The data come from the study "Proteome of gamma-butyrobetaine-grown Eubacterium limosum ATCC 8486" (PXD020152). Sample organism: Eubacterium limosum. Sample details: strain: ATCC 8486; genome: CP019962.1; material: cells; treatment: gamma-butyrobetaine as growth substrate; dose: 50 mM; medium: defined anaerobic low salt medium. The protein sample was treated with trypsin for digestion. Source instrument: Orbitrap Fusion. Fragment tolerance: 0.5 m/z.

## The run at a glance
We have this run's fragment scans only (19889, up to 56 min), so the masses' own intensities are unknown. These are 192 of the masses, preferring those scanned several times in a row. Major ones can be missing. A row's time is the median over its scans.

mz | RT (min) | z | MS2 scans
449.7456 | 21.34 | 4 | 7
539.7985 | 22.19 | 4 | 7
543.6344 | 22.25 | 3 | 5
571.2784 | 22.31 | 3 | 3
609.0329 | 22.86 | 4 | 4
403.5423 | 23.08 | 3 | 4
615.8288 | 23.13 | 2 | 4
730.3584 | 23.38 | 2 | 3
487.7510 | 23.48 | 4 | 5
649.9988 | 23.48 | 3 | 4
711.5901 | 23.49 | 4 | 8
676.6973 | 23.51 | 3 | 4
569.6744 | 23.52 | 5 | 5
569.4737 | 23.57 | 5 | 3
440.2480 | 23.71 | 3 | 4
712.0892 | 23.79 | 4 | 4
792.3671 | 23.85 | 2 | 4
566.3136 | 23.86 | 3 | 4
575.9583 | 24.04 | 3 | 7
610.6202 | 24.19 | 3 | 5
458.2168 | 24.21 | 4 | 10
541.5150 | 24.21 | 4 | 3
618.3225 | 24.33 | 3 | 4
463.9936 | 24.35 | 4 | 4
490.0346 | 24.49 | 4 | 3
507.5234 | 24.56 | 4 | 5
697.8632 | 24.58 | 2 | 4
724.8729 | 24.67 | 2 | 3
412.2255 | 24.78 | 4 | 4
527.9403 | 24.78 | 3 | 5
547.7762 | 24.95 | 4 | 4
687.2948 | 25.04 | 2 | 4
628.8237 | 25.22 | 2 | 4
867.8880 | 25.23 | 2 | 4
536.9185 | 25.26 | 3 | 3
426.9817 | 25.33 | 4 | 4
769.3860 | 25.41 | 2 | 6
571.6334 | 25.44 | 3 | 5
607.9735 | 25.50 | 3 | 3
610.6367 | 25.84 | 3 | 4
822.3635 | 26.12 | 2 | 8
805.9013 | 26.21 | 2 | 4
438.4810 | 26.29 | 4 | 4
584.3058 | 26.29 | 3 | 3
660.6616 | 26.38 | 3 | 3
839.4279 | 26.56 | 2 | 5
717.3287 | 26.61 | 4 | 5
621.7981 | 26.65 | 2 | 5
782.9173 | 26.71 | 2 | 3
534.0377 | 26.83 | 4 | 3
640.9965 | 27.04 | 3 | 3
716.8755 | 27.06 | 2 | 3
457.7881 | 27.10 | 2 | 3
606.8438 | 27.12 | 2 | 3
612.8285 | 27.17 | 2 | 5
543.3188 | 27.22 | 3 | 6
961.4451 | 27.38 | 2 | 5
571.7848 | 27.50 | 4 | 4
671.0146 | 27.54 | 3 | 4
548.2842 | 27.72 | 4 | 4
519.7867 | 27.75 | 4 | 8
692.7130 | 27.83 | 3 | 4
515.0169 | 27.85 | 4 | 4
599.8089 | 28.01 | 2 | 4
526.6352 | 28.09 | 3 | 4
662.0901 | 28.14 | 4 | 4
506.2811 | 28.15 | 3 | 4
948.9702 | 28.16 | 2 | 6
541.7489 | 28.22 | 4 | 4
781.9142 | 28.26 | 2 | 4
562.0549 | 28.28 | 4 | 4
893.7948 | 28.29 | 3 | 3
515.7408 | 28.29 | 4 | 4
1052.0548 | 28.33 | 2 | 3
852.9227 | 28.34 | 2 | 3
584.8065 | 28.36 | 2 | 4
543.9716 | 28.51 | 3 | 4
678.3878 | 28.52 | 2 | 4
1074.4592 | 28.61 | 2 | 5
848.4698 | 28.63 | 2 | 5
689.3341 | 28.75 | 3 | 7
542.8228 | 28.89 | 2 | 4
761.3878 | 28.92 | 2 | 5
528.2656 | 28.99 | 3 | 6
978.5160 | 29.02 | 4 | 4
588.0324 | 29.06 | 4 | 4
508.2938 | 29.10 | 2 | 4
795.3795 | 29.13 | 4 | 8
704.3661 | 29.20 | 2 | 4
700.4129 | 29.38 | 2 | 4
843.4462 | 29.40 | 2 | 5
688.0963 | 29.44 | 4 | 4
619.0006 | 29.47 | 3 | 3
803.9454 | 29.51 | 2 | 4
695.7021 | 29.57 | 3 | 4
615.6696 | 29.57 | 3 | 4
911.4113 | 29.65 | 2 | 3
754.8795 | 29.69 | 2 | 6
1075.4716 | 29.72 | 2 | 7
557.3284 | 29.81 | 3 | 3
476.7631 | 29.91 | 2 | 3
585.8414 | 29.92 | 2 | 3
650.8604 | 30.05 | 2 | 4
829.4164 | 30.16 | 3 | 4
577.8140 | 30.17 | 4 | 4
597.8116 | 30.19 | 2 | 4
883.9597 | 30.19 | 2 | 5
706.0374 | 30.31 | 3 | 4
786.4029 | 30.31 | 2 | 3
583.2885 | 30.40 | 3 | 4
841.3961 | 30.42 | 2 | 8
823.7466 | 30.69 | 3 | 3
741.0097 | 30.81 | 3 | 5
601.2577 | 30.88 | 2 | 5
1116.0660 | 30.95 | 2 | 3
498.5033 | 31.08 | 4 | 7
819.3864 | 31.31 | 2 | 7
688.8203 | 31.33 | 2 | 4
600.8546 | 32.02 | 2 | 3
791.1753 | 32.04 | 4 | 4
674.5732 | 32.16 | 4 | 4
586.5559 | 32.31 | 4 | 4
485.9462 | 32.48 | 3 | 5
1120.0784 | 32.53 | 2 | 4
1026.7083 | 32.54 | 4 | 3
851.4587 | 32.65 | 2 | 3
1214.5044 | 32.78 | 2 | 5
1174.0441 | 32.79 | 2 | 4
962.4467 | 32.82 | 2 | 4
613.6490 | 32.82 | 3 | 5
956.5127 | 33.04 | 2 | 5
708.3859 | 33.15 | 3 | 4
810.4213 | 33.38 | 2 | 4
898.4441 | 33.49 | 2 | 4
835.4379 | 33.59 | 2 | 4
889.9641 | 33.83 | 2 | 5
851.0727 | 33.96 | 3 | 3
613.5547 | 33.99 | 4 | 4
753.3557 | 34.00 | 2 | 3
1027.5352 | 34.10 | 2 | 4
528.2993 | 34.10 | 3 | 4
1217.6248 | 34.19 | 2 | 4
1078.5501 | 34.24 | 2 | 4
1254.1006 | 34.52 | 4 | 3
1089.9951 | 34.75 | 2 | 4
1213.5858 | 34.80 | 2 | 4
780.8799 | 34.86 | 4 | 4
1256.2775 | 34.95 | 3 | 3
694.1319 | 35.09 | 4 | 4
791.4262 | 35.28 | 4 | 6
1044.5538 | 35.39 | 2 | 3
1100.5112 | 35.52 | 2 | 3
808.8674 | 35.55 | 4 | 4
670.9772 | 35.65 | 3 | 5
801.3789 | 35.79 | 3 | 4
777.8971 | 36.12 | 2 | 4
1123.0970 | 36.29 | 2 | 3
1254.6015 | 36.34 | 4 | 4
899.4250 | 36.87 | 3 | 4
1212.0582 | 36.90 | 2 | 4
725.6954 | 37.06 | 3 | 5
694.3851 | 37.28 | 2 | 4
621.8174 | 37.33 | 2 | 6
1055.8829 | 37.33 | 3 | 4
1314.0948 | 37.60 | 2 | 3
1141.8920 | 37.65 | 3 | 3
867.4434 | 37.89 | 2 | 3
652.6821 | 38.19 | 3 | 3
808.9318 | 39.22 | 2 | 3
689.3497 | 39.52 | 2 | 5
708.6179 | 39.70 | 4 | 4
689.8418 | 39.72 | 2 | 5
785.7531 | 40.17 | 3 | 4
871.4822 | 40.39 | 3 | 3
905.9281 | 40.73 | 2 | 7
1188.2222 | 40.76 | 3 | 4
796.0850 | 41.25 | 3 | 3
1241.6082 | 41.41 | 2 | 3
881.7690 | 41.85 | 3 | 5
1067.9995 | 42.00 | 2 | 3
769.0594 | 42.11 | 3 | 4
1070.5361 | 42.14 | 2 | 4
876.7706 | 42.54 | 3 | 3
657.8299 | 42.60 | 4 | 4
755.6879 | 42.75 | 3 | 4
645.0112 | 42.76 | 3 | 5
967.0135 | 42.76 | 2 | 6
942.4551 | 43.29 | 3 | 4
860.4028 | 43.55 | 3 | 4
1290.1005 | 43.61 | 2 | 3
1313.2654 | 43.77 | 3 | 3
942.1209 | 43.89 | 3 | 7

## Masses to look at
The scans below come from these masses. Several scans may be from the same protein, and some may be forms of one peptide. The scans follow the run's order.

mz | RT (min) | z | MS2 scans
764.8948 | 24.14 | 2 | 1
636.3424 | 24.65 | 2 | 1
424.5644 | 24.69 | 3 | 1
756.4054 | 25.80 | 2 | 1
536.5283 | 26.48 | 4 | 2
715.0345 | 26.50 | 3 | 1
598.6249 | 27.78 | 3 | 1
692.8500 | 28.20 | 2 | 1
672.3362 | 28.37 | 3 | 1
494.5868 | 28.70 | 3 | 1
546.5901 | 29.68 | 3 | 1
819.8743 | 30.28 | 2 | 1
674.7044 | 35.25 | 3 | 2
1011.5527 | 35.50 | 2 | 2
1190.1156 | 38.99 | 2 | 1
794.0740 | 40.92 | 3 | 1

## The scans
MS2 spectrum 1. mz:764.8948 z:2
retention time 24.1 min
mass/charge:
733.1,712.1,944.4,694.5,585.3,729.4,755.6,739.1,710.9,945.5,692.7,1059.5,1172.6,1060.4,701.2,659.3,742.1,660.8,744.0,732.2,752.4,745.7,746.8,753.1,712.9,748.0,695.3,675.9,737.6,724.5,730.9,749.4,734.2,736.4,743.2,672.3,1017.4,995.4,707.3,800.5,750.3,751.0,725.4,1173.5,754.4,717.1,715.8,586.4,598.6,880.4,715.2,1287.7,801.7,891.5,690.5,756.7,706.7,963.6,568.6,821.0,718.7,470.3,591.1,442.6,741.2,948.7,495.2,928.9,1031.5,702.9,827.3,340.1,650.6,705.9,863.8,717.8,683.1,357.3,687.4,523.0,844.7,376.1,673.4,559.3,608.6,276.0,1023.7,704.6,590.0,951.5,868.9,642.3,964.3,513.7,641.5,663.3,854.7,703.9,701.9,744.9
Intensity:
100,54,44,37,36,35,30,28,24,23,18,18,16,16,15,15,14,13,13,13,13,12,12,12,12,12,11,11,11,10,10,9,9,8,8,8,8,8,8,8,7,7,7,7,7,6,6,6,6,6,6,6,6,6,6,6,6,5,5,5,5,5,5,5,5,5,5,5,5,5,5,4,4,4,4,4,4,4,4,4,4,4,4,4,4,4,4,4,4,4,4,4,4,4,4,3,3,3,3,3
Peak identities: 944.4 [y9] | 1059.5 [y10] | 1172.6 [y11] | 1287.7 [y12] | 701.2 [y13++] | 357.3 [b3] | 470.3 [b4] | 585.3 [b5] | 642.3 [b6] | 729.4 [b7] | 340.1 [b3-NH3] | 586.4 [b5 isotope] | 945.5 [y9 isotope] | 1173.5 [y11 isotope]
Candidate: KLDIN[Deamidated]GSPM[Oxidation]NPVAR
How sure: 0.99
From: V-type ATP synthase beta chain (atpB, A0AAC9QWZ0)

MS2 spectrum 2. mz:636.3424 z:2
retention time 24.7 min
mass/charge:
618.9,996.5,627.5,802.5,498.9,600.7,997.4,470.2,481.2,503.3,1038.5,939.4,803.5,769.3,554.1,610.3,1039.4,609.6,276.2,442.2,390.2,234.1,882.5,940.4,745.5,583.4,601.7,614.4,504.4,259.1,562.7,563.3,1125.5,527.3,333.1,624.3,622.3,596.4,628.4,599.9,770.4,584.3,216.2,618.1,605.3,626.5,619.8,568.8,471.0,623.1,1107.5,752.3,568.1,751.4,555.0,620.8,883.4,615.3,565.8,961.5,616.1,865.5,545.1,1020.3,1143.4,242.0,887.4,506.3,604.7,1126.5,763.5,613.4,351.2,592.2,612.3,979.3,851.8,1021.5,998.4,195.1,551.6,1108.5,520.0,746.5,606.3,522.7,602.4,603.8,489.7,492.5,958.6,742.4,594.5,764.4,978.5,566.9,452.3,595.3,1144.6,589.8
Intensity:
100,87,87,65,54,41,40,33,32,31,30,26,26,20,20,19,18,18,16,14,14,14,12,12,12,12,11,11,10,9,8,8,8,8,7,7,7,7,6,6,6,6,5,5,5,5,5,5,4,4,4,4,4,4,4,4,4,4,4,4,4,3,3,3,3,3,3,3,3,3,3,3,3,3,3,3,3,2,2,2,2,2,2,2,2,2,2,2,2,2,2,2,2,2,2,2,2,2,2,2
Peak identities: 234.1 [y2] | 390.2 [y4] | 503.3 [y5] | 745.5 [y7] | 802.5 [y8] | 996.5 [y10] | 498.9 [y10++] | 276.2 [b2] | 470.2 [b4] | 527.3 [b5] | 769.3 [b7] | 882.5 [b8] | 1038.5 [b10] | 1125.5 [b11] | 216.2 [y2-H2O] | 614.4 [y6-H2O] | 978.5 [y10-H2O] | 259.1 [b2-NH3] | 622.3 [b6-H2O] | 751.4 [b7-H2O] | 752.3 [b7-NH3] | 865.5 [b8-NH3] | 442.2 [a4] | 612.3 [a6] | 939.4 [b9 or y9] | 627.5 [prec-H2O++] | 471.0 [b4 isotope] | 504.4 [y5 isotope] | 746.5 [y7 isotope] | 770.4 [b7 isotope] | 803.5 [y8 isotope] | 883.4 [b8 isotope] | 997.4 [y10 isotope] | 1039.4 [b10 isotope] | 1126.5 [b11 isotope]
Candidate: FQGHGIELGVSK
How sure: 0.99
From: V-type ATP synthase beta chain (atpB, A0AAC9QWZ0)

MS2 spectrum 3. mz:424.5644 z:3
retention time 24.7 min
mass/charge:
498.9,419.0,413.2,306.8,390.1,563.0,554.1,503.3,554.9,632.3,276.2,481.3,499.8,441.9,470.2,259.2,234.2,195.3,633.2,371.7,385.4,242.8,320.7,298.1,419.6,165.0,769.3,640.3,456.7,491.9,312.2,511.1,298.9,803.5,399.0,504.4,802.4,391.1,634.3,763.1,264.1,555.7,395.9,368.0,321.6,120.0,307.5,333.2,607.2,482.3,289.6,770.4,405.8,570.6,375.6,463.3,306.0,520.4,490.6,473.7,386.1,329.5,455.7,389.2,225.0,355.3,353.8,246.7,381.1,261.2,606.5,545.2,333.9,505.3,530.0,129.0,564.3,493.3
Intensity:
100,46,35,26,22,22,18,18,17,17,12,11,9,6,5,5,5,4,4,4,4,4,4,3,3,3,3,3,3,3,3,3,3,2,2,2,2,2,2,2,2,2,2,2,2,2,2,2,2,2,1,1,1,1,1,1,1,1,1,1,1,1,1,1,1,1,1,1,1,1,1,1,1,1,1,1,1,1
Same neutral mass as scan 2, in a different charge state and at about the same time. Shared peaks include that scan's b2, b7, y2, y4, y5, y8 and y10++.
Peak identities: 234.2 [y2] | 390.1 [y4] | 503.3 [y5] | 632.3 [y6] | 802.4 [y8] | 498.9 [y10++] | 563.0 [y11++] | 276.2 [b2] | 640.3 [b6] | 320.7 [b6++] | 769.3 [b7] | 385.4 [b7++] | 441.9 [b8++] | 259.2 [b2-NH3] | 419.0 [prec-H2O+++] | 391.1 [y4 isotope] | 504.4 [y5 isotope] | 633.2 [y6 isotope] | 770.4 [b7 isotope]
Candidate: FQGHGIELGVSK
How sure: 0.99
From: V-type ATP synthase beta chain (atpB, A0AAC9QWZ0)

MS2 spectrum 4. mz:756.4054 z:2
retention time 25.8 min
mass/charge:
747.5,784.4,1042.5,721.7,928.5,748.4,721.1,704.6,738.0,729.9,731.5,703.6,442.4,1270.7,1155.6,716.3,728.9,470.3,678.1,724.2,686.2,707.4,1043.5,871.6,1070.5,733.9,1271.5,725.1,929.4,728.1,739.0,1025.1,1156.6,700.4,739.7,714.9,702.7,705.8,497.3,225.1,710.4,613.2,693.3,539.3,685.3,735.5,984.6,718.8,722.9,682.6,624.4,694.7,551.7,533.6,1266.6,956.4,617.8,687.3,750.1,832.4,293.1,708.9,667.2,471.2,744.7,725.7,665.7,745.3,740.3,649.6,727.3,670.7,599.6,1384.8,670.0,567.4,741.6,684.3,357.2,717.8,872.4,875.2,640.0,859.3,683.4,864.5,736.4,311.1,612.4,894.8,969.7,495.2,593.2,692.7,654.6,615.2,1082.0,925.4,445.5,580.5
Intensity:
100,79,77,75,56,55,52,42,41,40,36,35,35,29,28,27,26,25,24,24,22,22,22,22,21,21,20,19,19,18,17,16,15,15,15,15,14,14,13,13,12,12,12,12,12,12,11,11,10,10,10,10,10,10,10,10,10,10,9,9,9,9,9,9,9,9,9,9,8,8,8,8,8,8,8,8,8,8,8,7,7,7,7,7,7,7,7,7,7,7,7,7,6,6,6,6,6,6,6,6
Relative to scan 1, the neutral mass is about 16.98 Da lighter. Shared peaks include that scan's b3 and b4. Shifted by that mass, divided by the ion's charge: scan 1's y10 to 1042.5, y11 to 1155.6, y12 to 1270.7, y13++ to 692.7.
Peak identities: 442.4 [y4] | 784.4 [y7] | 871.6 [y8] | 928.5 [y9] | 1042.5 [y10] | 1155.6 [y11] | 1270.7 [y12] | 692.7 [y13++] | 357.2 [b3] | 470.3 [b4] | 956.4 [b9] | 1070.5 [b10] | 1266.6 [b12] | 539.3 [y5-NH3] | 683.4 [y13-H2O++] | 225.1 [b2-NH3] | 567.4 [b5-NH3] | 624.4 [b6-NH3] | 710.4 [b7-H2O] | 700.4 [a7] | 747.5 [prec-H2O++] | 471.2 [b4 isotope] | 929.4 [y9 isotope] | 1043.5 [y10 isotope] | 1156.6 [y11 isotope] | 1271.5 [y12 isotope]
Candidate: KLDINGSPMNPVAR
How sure: 0.99
From: V-type ATP synthase beta chain (atpB, A0AAC9QWZ0)

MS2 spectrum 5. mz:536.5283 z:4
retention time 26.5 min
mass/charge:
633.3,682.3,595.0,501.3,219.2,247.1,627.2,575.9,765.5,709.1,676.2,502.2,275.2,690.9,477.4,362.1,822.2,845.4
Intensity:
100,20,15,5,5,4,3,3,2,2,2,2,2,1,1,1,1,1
Peak identities: 501.3 [y4] | 575.9 [y16+++] | 595.0 [y17+++] | 633.3 [y18+++] | 247.1 [b2] | 362.1 [b3] | 765.5 [b15++] | 219.2 [a2] | 502.2 [y4 isotope]
Candidate: VFDGMGRPTDGGPEIIPEKK
How sure: 0.99
From: V-type ATP synthase beta chain (atpB, A0AAC9QWZ0)

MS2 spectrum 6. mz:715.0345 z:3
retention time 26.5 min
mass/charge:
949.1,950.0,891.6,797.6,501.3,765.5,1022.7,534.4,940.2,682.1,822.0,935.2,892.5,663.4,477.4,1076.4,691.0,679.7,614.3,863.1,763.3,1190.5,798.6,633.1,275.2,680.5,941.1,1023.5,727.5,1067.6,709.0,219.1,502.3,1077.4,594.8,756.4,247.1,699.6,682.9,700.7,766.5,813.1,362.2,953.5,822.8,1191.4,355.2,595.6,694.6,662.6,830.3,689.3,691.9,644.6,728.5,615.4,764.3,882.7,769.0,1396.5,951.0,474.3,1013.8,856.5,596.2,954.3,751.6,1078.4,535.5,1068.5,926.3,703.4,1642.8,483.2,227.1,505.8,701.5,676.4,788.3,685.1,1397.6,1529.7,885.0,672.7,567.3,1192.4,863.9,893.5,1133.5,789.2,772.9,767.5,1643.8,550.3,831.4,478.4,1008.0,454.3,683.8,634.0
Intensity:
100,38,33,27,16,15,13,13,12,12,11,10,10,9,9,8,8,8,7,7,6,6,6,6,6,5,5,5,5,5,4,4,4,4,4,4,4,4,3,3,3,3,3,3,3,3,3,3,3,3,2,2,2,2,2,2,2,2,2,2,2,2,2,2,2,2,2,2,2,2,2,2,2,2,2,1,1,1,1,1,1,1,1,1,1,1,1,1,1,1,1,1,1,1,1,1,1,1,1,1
Same neutral mass as scan 5, at another charge and at about the same time. Recurring here: that scan's b2, b3, b15++ and y4.
Peak identities: 275.2 [y2] | 501.3 [y4] | 614.3 [y5] | 727.5 [y6] | 953.5 [y8] | 477.4 [y8++] | 1067.6 [y10] | 534.4 [y10++] | 691.0 [y13++] | 769.0 [y14++] | 797.6 [y15++] | 863.1 [y16++] | 891.6 [y17++] | 949.1 [y18++] | 1022.7 [y19++] | 247.1 [b2] | 362.2 [b3] | 763.3 [b7] | 1076.4 [b10] | 1133.5 [b11] | 1190.5 [b12] | 644.6 [b13++] | 1529.7 [b15] | 765.5 [b15++] | 822.0 [b16++] | 935.2 [b18++] | 940.2 [y18-H2O++] | 756.4 [b15-H2O++] | 219.1 [a2] | 682.1 [y19+++ or y13-H2O++] | 502.3 [y4 isotope] | 615.4 [y5 isotope] | 728.5 [y6 isotope] | 764.3 [b7 isotope] | 954.3 [y8 isotope] | 1068.5 [y10 isotope] | 1077.4 [b10 isotope] | 1191.4 [b12 isotope]
Candidate: VFDGMGRPTDGGPEIIPEKK
How sure: 0.99
From: V-type ATP synthase beta chain (atpB, A0AAC9QWZ0)

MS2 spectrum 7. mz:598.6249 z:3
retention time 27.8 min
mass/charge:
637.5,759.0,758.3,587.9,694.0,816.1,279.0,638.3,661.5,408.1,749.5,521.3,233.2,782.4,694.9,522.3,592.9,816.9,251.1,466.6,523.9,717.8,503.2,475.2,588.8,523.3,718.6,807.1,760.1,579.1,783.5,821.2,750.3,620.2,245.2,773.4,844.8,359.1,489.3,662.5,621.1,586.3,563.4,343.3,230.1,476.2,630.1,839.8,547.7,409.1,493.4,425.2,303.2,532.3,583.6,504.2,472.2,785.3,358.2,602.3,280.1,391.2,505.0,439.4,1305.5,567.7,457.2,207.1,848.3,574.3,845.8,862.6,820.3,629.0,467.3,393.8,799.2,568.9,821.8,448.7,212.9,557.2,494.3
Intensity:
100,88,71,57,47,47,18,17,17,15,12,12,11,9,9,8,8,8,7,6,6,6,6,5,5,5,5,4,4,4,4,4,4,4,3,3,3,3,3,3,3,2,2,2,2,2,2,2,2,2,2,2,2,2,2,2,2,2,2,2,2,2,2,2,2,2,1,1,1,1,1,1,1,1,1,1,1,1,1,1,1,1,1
Peak identities: 303.2 [y2] | 489.3 [y4] | 245.2 [y4++] | 466.6 [y8++] | 587.9 [y10++] | 637.5 [y11++] | 694.0 [y12++] | 758.3 [y13++] | 816.1 [y14++] | 279.0 [b2] | 408.1 [b3] | 521.3 [b4] | 620.2 [b5] | 586.3 [y5-H2O] | 503.2 [b4-H2O] | 251.1 [a2] | 749.5 [y13-H2O++ or b6] | 592.9 [prec-H2O+++] | 409.1 [b3 isotope] | 504.2 [b4-H2O isotope]
Candidate: YDELVEIEQADGEKR
How sure: 0.99
From: V-type ATP synthase beta chain (atpB, A0AAC9QWZ0)

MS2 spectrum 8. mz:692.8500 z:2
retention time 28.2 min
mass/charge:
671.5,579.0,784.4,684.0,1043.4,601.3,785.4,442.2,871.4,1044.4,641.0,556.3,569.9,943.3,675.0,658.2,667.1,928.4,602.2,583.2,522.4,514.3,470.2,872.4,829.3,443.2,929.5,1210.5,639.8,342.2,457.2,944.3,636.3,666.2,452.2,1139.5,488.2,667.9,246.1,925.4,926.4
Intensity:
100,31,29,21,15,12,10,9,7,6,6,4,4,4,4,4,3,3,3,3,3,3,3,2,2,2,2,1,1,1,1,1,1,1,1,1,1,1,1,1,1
Relative to scan 4, this peptide measures about 127.11 Da lighter. Recurring here: scan 4's y4, y7, y8 and y9. Shifted by that mass: scan 4's b9 to 829.3 (b8 here), b10 to 943.3 (b9 here).
Peak identities: 246.1 [y2] | 442.2 [y4] | 556.3 [y5] | 784.4 [y7] | 871.4 [y8] | 928.4 [y9] | 1043.4 [y10] | 522.4 [y10++] | 579.0 [y11++] | 457.2 [b4] | 514.3 [b5] | 601.3 [b6] | 829.3 [b8] | 943.3 [b9] | 1210.5 [b12] | 569.9 [y11-H2O++] | 583.2 [b6-H2O] | 925.4 [b9-H2O] | 684.0 [prec-H2O++] | 443.2 [y4 isotope] | 602.2 [b6 isotope] | 785.4 [y7 isotope] | 872.4 [y8 isotope] | 929.5 [y9 isotope] | 944.3 [b9 isotope] | 1044.4 [y10 isotope]
Candidate: LDIN[Deamidated]GSPMNPVAR
How sure: 0.99
From: V-type ATP synthase beta chain (atpB, A0AAC9QWZ0)

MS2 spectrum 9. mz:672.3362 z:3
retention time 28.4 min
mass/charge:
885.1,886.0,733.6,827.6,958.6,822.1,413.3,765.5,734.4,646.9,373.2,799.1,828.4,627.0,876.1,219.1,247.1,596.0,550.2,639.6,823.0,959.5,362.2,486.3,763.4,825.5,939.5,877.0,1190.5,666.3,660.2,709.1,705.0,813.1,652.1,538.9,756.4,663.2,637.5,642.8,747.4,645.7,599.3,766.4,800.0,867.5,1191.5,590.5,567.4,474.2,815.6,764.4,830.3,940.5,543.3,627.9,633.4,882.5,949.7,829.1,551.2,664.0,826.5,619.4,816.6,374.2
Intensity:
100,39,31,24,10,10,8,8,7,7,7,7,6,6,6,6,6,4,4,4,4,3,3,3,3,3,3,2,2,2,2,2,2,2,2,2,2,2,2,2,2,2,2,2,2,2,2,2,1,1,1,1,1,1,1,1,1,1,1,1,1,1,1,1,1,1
Against scan 6, the neutral mass is about 128.09 Da lighter. Recurring here: that scan's b2, b3, b7, b12, b15++ and b16++. Shifted by that mass, divided by the ion's charge: scan 6's y4 to 373.2 (y3 here), y5 to 486.3 (y4 here), y8 to 825.5 (y7 here), y8++ to 413.3 (y7++ here), y10 to 939.5 (y9 here).
Peak identities: 373.2 [y3] | 486.3 [y4] | 825.5 [y7] | 413.3 [y7++] | 939.5 [y9] | 627.0 [y12++] | 705.0 [y13++] | 733.6 [y14++] | 799.1 [y15++] | 827.6 [y16++] | 885.1 [y17++] | 958.6 [y18++] | 247.1 [b2] | 362.2 [b3] | 550.2 [b5] | 763.4 [b7] | 1190.5 [b12] | 596.0 [b12++] | 709.1 [b14++] | 765.5 [b15++] | 822.1 [b16++] | 876.1 [y17-H2O++] | 219.1 [a2] | 374.2 [y3 isotope] | 551.2 [b5 isotope] | 764.4 [b7 isotope] | 826.5 [y7 isotope] | 940.5 [y9 isotope] | 1191.5 [b12 isotope]
Candidate: VFDGMGRPTDGGPEIIPEK
How sure: 0.99
From: V-type ATP synthase beta chain (atpB, A0AAC9QWZ0)

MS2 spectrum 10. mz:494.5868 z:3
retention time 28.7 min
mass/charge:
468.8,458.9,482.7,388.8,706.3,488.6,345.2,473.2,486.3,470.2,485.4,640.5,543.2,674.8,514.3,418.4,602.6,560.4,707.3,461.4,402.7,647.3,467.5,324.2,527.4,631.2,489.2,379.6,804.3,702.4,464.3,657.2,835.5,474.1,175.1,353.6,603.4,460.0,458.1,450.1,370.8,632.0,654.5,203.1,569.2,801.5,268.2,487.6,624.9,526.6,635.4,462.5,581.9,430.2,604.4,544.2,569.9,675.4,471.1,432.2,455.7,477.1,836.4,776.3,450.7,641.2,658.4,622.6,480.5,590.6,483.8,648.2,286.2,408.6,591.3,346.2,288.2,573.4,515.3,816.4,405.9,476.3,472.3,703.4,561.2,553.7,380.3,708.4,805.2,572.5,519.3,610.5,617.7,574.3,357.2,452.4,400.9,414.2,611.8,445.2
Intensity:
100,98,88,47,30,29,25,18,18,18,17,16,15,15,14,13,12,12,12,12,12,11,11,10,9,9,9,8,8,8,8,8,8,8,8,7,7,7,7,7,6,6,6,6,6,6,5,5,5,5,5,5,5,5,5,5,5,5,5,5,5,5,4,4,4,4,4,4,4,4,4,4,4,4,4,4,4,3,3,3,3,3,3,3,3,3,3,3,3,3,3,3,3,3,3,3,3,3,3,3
Peak identities: 288.2 [y2] | 345.2 [y3] | 473.2 [y4] | 647.3 [y6] | 324.2 [y6++] | 776.3 [y7] | 388.8 [y7++] | 470.2 [y8++] | 640.5 [y11++] | 203.1 [b2] | 430.2 [b4] | 543.2 [b5] | 418.4 [b7++] | 560.4 [y5 or b10-H2O++] | 706.3 [b6 or y12++] | 488.6 [prec-H2O+++] | 474.1 [y4 isotope] | 544.2 [b5 isotope] | 648.2 [y6 isotope]
Candidate: AMVQLYESSQGLR
How sure: 0.99
From: V-type ATP synthase beta chain (atpB, A0AAC9QWZ0)

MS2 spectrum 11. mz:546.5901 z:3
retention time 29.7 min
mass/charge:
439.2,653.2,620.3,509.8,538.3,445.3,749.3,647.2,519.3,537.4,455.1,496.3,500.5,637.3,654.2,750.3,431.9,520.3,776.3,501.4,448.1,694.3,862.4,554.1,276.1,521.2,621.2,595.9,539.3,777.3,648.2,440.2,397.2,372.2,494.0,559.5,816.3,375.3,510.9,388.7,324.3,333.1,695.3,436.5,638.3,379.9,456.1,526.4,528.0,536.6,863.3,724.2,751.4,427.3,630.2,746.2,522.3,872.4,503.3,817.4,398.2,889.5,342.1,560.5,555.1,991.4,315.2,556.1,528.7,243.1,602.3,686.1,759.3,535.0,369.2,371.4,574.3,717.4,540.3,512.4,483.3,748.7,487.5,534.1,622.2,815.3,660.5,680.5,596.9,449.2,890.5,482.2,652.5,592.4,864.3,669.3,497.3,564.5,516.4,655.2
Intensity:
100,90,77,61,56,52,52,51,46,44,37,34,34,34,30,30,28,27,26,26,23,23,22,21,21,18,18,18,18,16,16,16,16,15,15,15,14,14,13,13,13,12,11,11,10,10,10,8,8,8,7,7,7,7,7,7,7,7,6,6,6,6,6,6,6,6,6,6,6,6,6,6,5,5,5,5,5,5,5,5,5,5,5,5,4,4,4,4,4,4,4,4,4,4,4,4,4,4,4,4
Relative to scan 7, the neutral mass is about 156.10 Da lighter. Shared peaks include that scan's b5. Shifted by that mass, divided by the ion's charge: scan 7's y4 to 333.1 (y3 here), y8++ to 388.7 (y7++ here), y10++ to 509.8 (y9++ here), y11++ to 559.5 (y10++ here).
Peak identities: 276.1 [y2] | 333.1 [y3] | 448.1 [y4] | 519.3 [y5] | 647.2 [y6] | 324.3 [y6++] | 776.3 [y7] | 388.7 [y7++] | 889.5 [y8] | 445.3 [y8++] | 509.8 [y9++] | 559.5 [y10++] | 620.3 [b5] | 749.3 [b6] | 862.4 [b7] | 431.9 [b7++] | 991.4 [b8] | 496.3 [b8++] | 595.9 [b10++] | 653.2 [b11++] | 449.2 [y4 isotope] | 621.2 [b5 isotope] | 648.2 [y6 isotope] | 750.3 [b6 isotope] | 777.3 [y7 isotope] | 863.3 [b7 isotope] | 890.5 [y8 isotope]
Candidate: YDELVEIEQADGEK
How sure: 0.99
From: V-type ATP synthase beta chain (atpB, A0AAC9QWZ0)

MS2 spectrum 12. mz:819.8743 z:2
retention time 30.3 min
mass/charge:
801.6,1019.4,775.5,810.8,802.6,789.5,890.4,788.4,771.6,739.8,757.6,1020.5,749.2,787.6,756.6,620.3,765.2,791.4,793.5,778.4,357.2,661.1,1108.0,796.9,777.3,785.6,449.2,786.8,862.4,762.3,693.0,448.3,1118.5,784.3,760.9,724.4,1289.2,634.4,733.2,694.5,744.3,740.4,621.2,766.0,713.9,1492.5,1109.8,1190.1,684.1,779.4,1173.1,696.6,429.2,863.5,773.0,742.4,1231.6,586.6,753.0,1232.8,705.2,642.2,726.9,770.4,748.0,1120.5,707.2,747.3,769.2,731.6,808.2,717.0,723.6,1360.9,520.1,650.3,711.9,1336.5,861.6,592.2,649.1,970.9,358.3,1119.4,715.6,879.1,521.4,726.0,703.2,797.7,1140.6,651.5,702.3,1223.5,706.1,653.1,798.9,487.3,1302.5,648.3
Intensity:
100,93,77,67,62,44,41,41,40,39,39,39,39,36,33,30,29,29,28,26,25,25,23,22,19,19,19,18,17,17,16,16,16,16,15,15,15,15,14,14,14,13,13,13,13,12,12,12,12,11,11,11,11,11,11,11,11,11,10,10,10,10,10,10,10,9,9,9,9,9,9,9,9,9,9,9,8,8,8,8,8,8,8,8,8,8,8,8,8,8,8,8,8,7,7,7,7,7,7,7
Against scan 11, the neutral mass is about 0.99 Da heavier. Recurring here: scan 11's b5, b6, b7 and y4.
Peak identities: 448.3 [y4] | 648.3 [y6] | 777.3 [y7] | 890.4 [y8] | 1019.4 [y9] | 1118.5 [y10] | 1231.6 [y11] | 521.4 [b4] | 620.3 [b5] | 749.2 [b6] | 862.4 [b7] | 1120.5 [b9] | 1492.5 [b13] | 592.2 [a5] | 810.8 [prec-H2O++] | 621.2 [b5 isotope] | 863.5 [b7 isotope] | 1020.5 [y9 isotope] | 1119.4 [y10 isotope] | 1232.8 [y11 isotope]
Candidate: YDELVEIEQ[Deamidated]ADGEK
How sure: 0.70
Other candidates: other 0.30
From: V-type ATP synthase beta chain (atpB, A0AAC9QWZ0), if the peptide is right

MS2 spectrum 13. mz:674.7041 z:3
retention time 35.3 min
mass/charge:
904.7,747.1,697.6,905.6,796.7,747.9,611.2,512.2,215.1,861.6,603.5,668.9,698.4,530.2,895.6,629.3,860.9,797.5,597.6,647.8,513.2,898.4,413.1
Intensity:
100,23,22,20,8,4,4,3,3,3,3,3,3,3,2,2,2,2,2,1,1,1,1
Peak identities: 697.6 [y13++] | 747.1 [y14++] | 796.7 [y15++] | 904.7 [y17++] | 603.5 [y17+++] | 215.1 [b2] | 530.2 [b5] | 629.3 [b6] | 895.6 [y17-H2O++] | 512.2 [b5-H2O] | 513.2 [b5-H2O isotope]
Candidate: TISEVVGPLMLVDHVEGVK
How sure: 0.90
From: V-type ATP synthase beta chain (atpB, A0AAC9QWZ0)

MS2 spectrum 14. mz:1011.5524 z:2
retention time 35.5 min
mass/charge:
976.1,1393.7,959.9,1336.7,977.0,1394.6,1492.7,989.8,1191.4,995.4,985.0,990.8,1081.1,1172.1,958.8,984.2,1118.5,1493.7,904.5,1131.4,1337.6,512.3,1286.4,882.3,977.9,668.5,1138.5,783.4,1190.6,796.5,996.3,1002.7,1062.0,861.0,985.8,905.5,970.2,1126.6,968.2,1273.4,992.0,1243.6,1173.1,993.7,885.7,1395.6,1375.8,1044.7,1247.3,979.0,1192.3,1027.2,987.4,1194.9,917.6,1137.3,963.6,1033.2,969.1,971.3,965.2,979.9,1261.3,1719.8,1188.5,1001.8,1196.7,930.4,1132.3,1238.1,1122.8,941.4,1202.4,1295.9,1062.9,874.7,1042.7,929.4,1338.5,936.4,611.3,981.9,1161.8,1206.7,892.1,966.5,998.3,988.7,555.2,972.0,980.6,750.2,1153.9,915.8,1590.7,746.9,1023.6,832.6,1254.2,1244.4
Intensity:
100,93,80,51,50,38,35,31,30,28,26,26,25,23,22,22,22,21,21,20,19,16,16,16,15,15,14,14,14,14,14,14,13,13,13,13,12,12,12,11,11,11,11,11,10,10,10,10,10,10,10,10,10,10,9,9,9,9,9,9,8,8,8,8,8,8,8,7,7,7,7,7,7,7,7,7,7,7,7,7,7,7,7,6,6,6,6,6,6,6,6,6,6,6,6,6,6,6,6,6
Peak identities: 882.3 [y8] | 995.4 [y9] | 1126.6 [y10] | 1336.7 [y12] | 1393.7 [y13] | 1492.7 [y14] | 796.5 [y15++] | 861.0 [y16++] | 904.5 [y17++] | 1590.7 [b15] | 1719.8 [b16] | 783.4 [y7 or b8] | 1002.7 [prec-H2O++] | 996.3 [y9 isotope] | 1337.6 [y12 isotope] | 1394.6 [y13 isotope] | 1493.7 [y14 isotope]
Candidate: TISEVVGPLMLVDHVEGVK
How sure: 0.99
From: V-type ATP synthase beta chain (atpB, A0AAC9QWZ0)

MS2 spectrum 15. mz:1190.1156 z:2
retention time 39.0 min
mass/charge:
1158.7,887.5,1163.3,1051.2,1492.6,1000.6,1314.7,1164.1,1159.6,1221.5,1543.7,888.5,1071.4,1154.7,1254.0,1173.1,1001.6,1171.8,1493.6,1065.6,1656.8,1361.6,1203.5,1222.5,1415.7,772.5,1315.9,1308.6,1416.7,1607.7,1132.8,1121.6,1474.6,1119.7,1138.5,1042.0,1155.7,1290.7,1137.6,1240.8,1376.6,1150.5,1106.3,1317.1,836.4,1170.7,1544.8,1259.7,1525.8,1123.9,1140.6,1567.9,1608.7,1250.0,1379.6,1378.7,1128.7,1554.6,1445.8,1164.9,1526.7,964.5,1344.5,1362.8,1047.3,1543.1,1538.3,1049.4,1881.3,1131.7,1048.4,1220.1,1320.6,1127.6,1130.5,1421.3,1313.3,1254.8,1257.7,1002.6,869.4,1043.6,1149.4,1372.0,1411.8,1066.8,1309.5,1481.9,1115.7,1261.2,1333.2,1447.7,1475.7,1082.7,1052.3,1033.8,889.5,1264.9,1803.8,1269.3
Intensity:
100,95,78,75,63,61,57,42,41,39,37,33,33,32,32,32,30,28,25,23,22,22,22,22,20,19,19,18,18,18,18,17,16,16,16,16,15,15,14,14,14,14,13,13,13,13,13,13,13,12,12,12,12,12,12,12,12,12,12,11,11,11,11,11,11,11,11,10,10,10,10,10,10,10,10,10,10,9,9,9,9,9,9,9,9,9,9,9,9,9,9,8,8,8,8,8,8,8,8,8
Peak identities: 772.5 [y7] | 887.5 [y8] | 1000.6 [y9] | 1071.4 [y10] | 1158.7 [y11] | 1257.7 [y12] | 1314.7 [y13] | 1415.7 [y14] | 1543.7 [y15] | 1656.8 [y16] | 1803.8 [y17] | 1051.2 [y20++] | 836.4 [b7] | 964.5 [b8] | 1065.6 [b9] | 1221.5 [b11] | 1308.6 [b12] | 1379.6 [b13] | 1492.6 [b14] | 1607.7 [b15] | 869.4 [y8-H2O] | 1140.6 [y11-H2O] | 1525.8 [y15-H2O] | 1047.3 [b9-H2O] | 1203.5 [b11-H2O] | 1361.6 [b13-H2O] | 888.5 [y8 isotope] | 1001.6 [y9 isotope] | 1159.6 [y11 isotope] | 1222.5 [b11 isotope] | 1309.5 [b12 isotope] | 1315.9 [y13 isotope] | 1416.7 [y14 isotope] | 1493.6 [b14 isotope] | 1526.7 [y15-H2O isotope] | 1544.8 [y15 isotope] | 1608.7 [b15 isotope]
Candidate: DYPAEFIQTGVSAIDGLNTLVR
How sure: 0.99
From: V-type ATP synthase beta chain (atpB, A0AAC9QWZ0)

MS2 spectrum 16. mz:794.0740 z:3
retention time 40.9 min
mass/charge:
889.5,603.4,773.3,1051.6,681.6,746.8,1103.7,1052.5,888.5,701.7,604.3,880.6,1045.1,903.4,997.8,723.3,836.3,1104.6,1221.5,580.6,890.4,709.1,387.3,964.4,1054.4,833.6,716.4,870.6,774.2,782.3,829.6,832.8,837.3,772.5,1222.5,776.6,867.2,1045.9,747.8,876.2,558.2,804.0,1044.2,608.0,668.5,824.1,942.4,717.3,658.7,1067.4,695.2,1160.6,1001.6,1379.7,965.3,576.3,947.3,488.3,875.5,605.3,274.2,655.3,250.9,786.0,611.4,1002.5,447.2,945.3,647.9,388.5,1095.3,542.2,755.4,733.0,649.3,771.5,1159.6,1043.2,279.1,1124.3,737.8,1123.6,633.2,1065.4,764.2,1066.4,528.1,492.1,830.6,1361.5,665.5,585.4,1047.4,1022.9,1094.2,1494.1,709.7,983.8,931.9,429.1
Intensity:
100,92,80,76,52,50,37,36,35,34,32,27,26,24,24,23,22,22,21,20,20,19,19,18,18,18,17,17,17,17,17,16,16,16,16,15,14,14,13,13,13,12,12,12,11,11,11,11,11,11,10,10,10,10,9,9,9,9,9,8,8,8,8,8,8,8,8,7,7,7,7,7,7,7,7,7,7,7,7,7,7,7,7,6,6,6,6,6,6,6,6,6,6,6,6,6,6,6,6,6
Compared with scan 15, the neutral mass is about 0.98 Da heavier. The peaks in common include that scan's b7, b8, b9, b11, b13 and y20++.
Peak identities: 274.2 [y2] | 387.3 [y3] | 488.3 [y4] | 603.4 [y5] | 716.4 [y6] | 888.5 [y8] | 1001.6 [y9] | 1159.6 [y11] | 580.6 [y11++] | 658.7 [y13++] | 709.1 [y14++] | 829.6 [y16++] | 903.4 [y17++] | 1051.6 [y20++] | 279.1 [b2] | 447.2 [b4] | 576.3 [b5] | 723.3 [b6] | 836.3 [b7] | 964.4 [b8] | 1065.4 [b9] | 1221.5 [b11] | 611.4 [b11++] | 1379.7 [b13] | 746.8 [b14++] | 832.8 [b16++] | 889.5 [b17++] | 997.8 [b19++] | 1103.7 [b21++] | 585.4 [y5-H2O] | 755.4 [y7-H2O] | 649.3 [y13-H2O++] | 429.1 [b4-H2O] | 558.2 [b5-H2O] | 1047.4 [b9-H2O] | 681.6 [b13-H2O++] | 737.8 [b14-H2O++] | 824.1 [b16-H2O++] | 880.6 [b17-H2O++] | 1045.1 [b20-H2O++] | 773.3 [y7 or y15++] | 947.3 [b8-NH3 or b18++] | 604.3 [y5 isotope] | 965.3 [b8 isotope] | 1002.5 [y9 isotope] | 1222.5 [b11 isotope]
Candidate: DYPAEFIQTGVSAIDGLN[Deamidated]TLVR
How sure: 0.98
From: V-type ATP synthase beta chain (atpB, A0AAC9QWZ0)

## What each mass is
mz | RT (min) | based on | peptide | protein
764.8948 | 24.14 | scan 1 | KLDIN[Deamidated]GSPM[Oxidation]NPVAR | atpB
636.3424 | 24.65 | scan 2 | FQGHGIELGVSK | atpB
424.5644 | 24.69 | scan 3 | FQGHGIELGVSK | atpB
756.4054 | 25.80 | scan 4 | KLDINGSPMNPVAR | atpB
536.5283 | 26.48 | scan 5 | VFDGMGRPTDGGPEIIPEKK | atpB
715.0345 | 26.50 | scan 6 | VFDGMGRPTDGGPEIIPEKK | atpB
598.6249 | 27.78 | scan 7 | YDELVEIEQADGEKR | atpB
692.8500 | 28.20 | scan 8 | LDIN[Deamidated]GSPMNPVAR | atpB
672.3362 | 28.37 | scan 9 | VFDGMGRPTDGGPEIIPEK | atpB
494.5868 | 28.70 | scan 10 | AMVQLYESSQGLR | atpB
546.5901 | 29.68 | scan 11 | YDELVEIEQADGEK | atpB
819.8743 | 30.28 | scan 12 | YDELVEIEQ[Deamidated]ADGEK (uncertain) | atpB, if the peptide is right
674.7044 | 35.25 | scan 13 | TISEVVGPLMLVDHVEGVK | atpB
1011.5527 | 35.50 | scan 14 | TISEVVGPLMLVDHVEGVK | atpB
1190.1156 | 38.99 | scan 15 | DYPAEFIQTGVSAIDGLNTLVR | atpB
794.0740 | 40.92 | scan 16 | DYPAEFIQTGVSAIDGLN[Deamidated]TLVR | atpB

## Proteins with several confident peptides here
- Scans 1, 2, 3, 4, 5, 6, 7, 8, 9, 10, 11, 13, 14, 15 and 16: 10 peptides of V-type ATP synthase beta chain (atpB, A0AAC9QWZ0). These scans cover residues 7-40, 52-64, 72-83 and 89-143 of its 469 residues. Scan 12 may belong here too.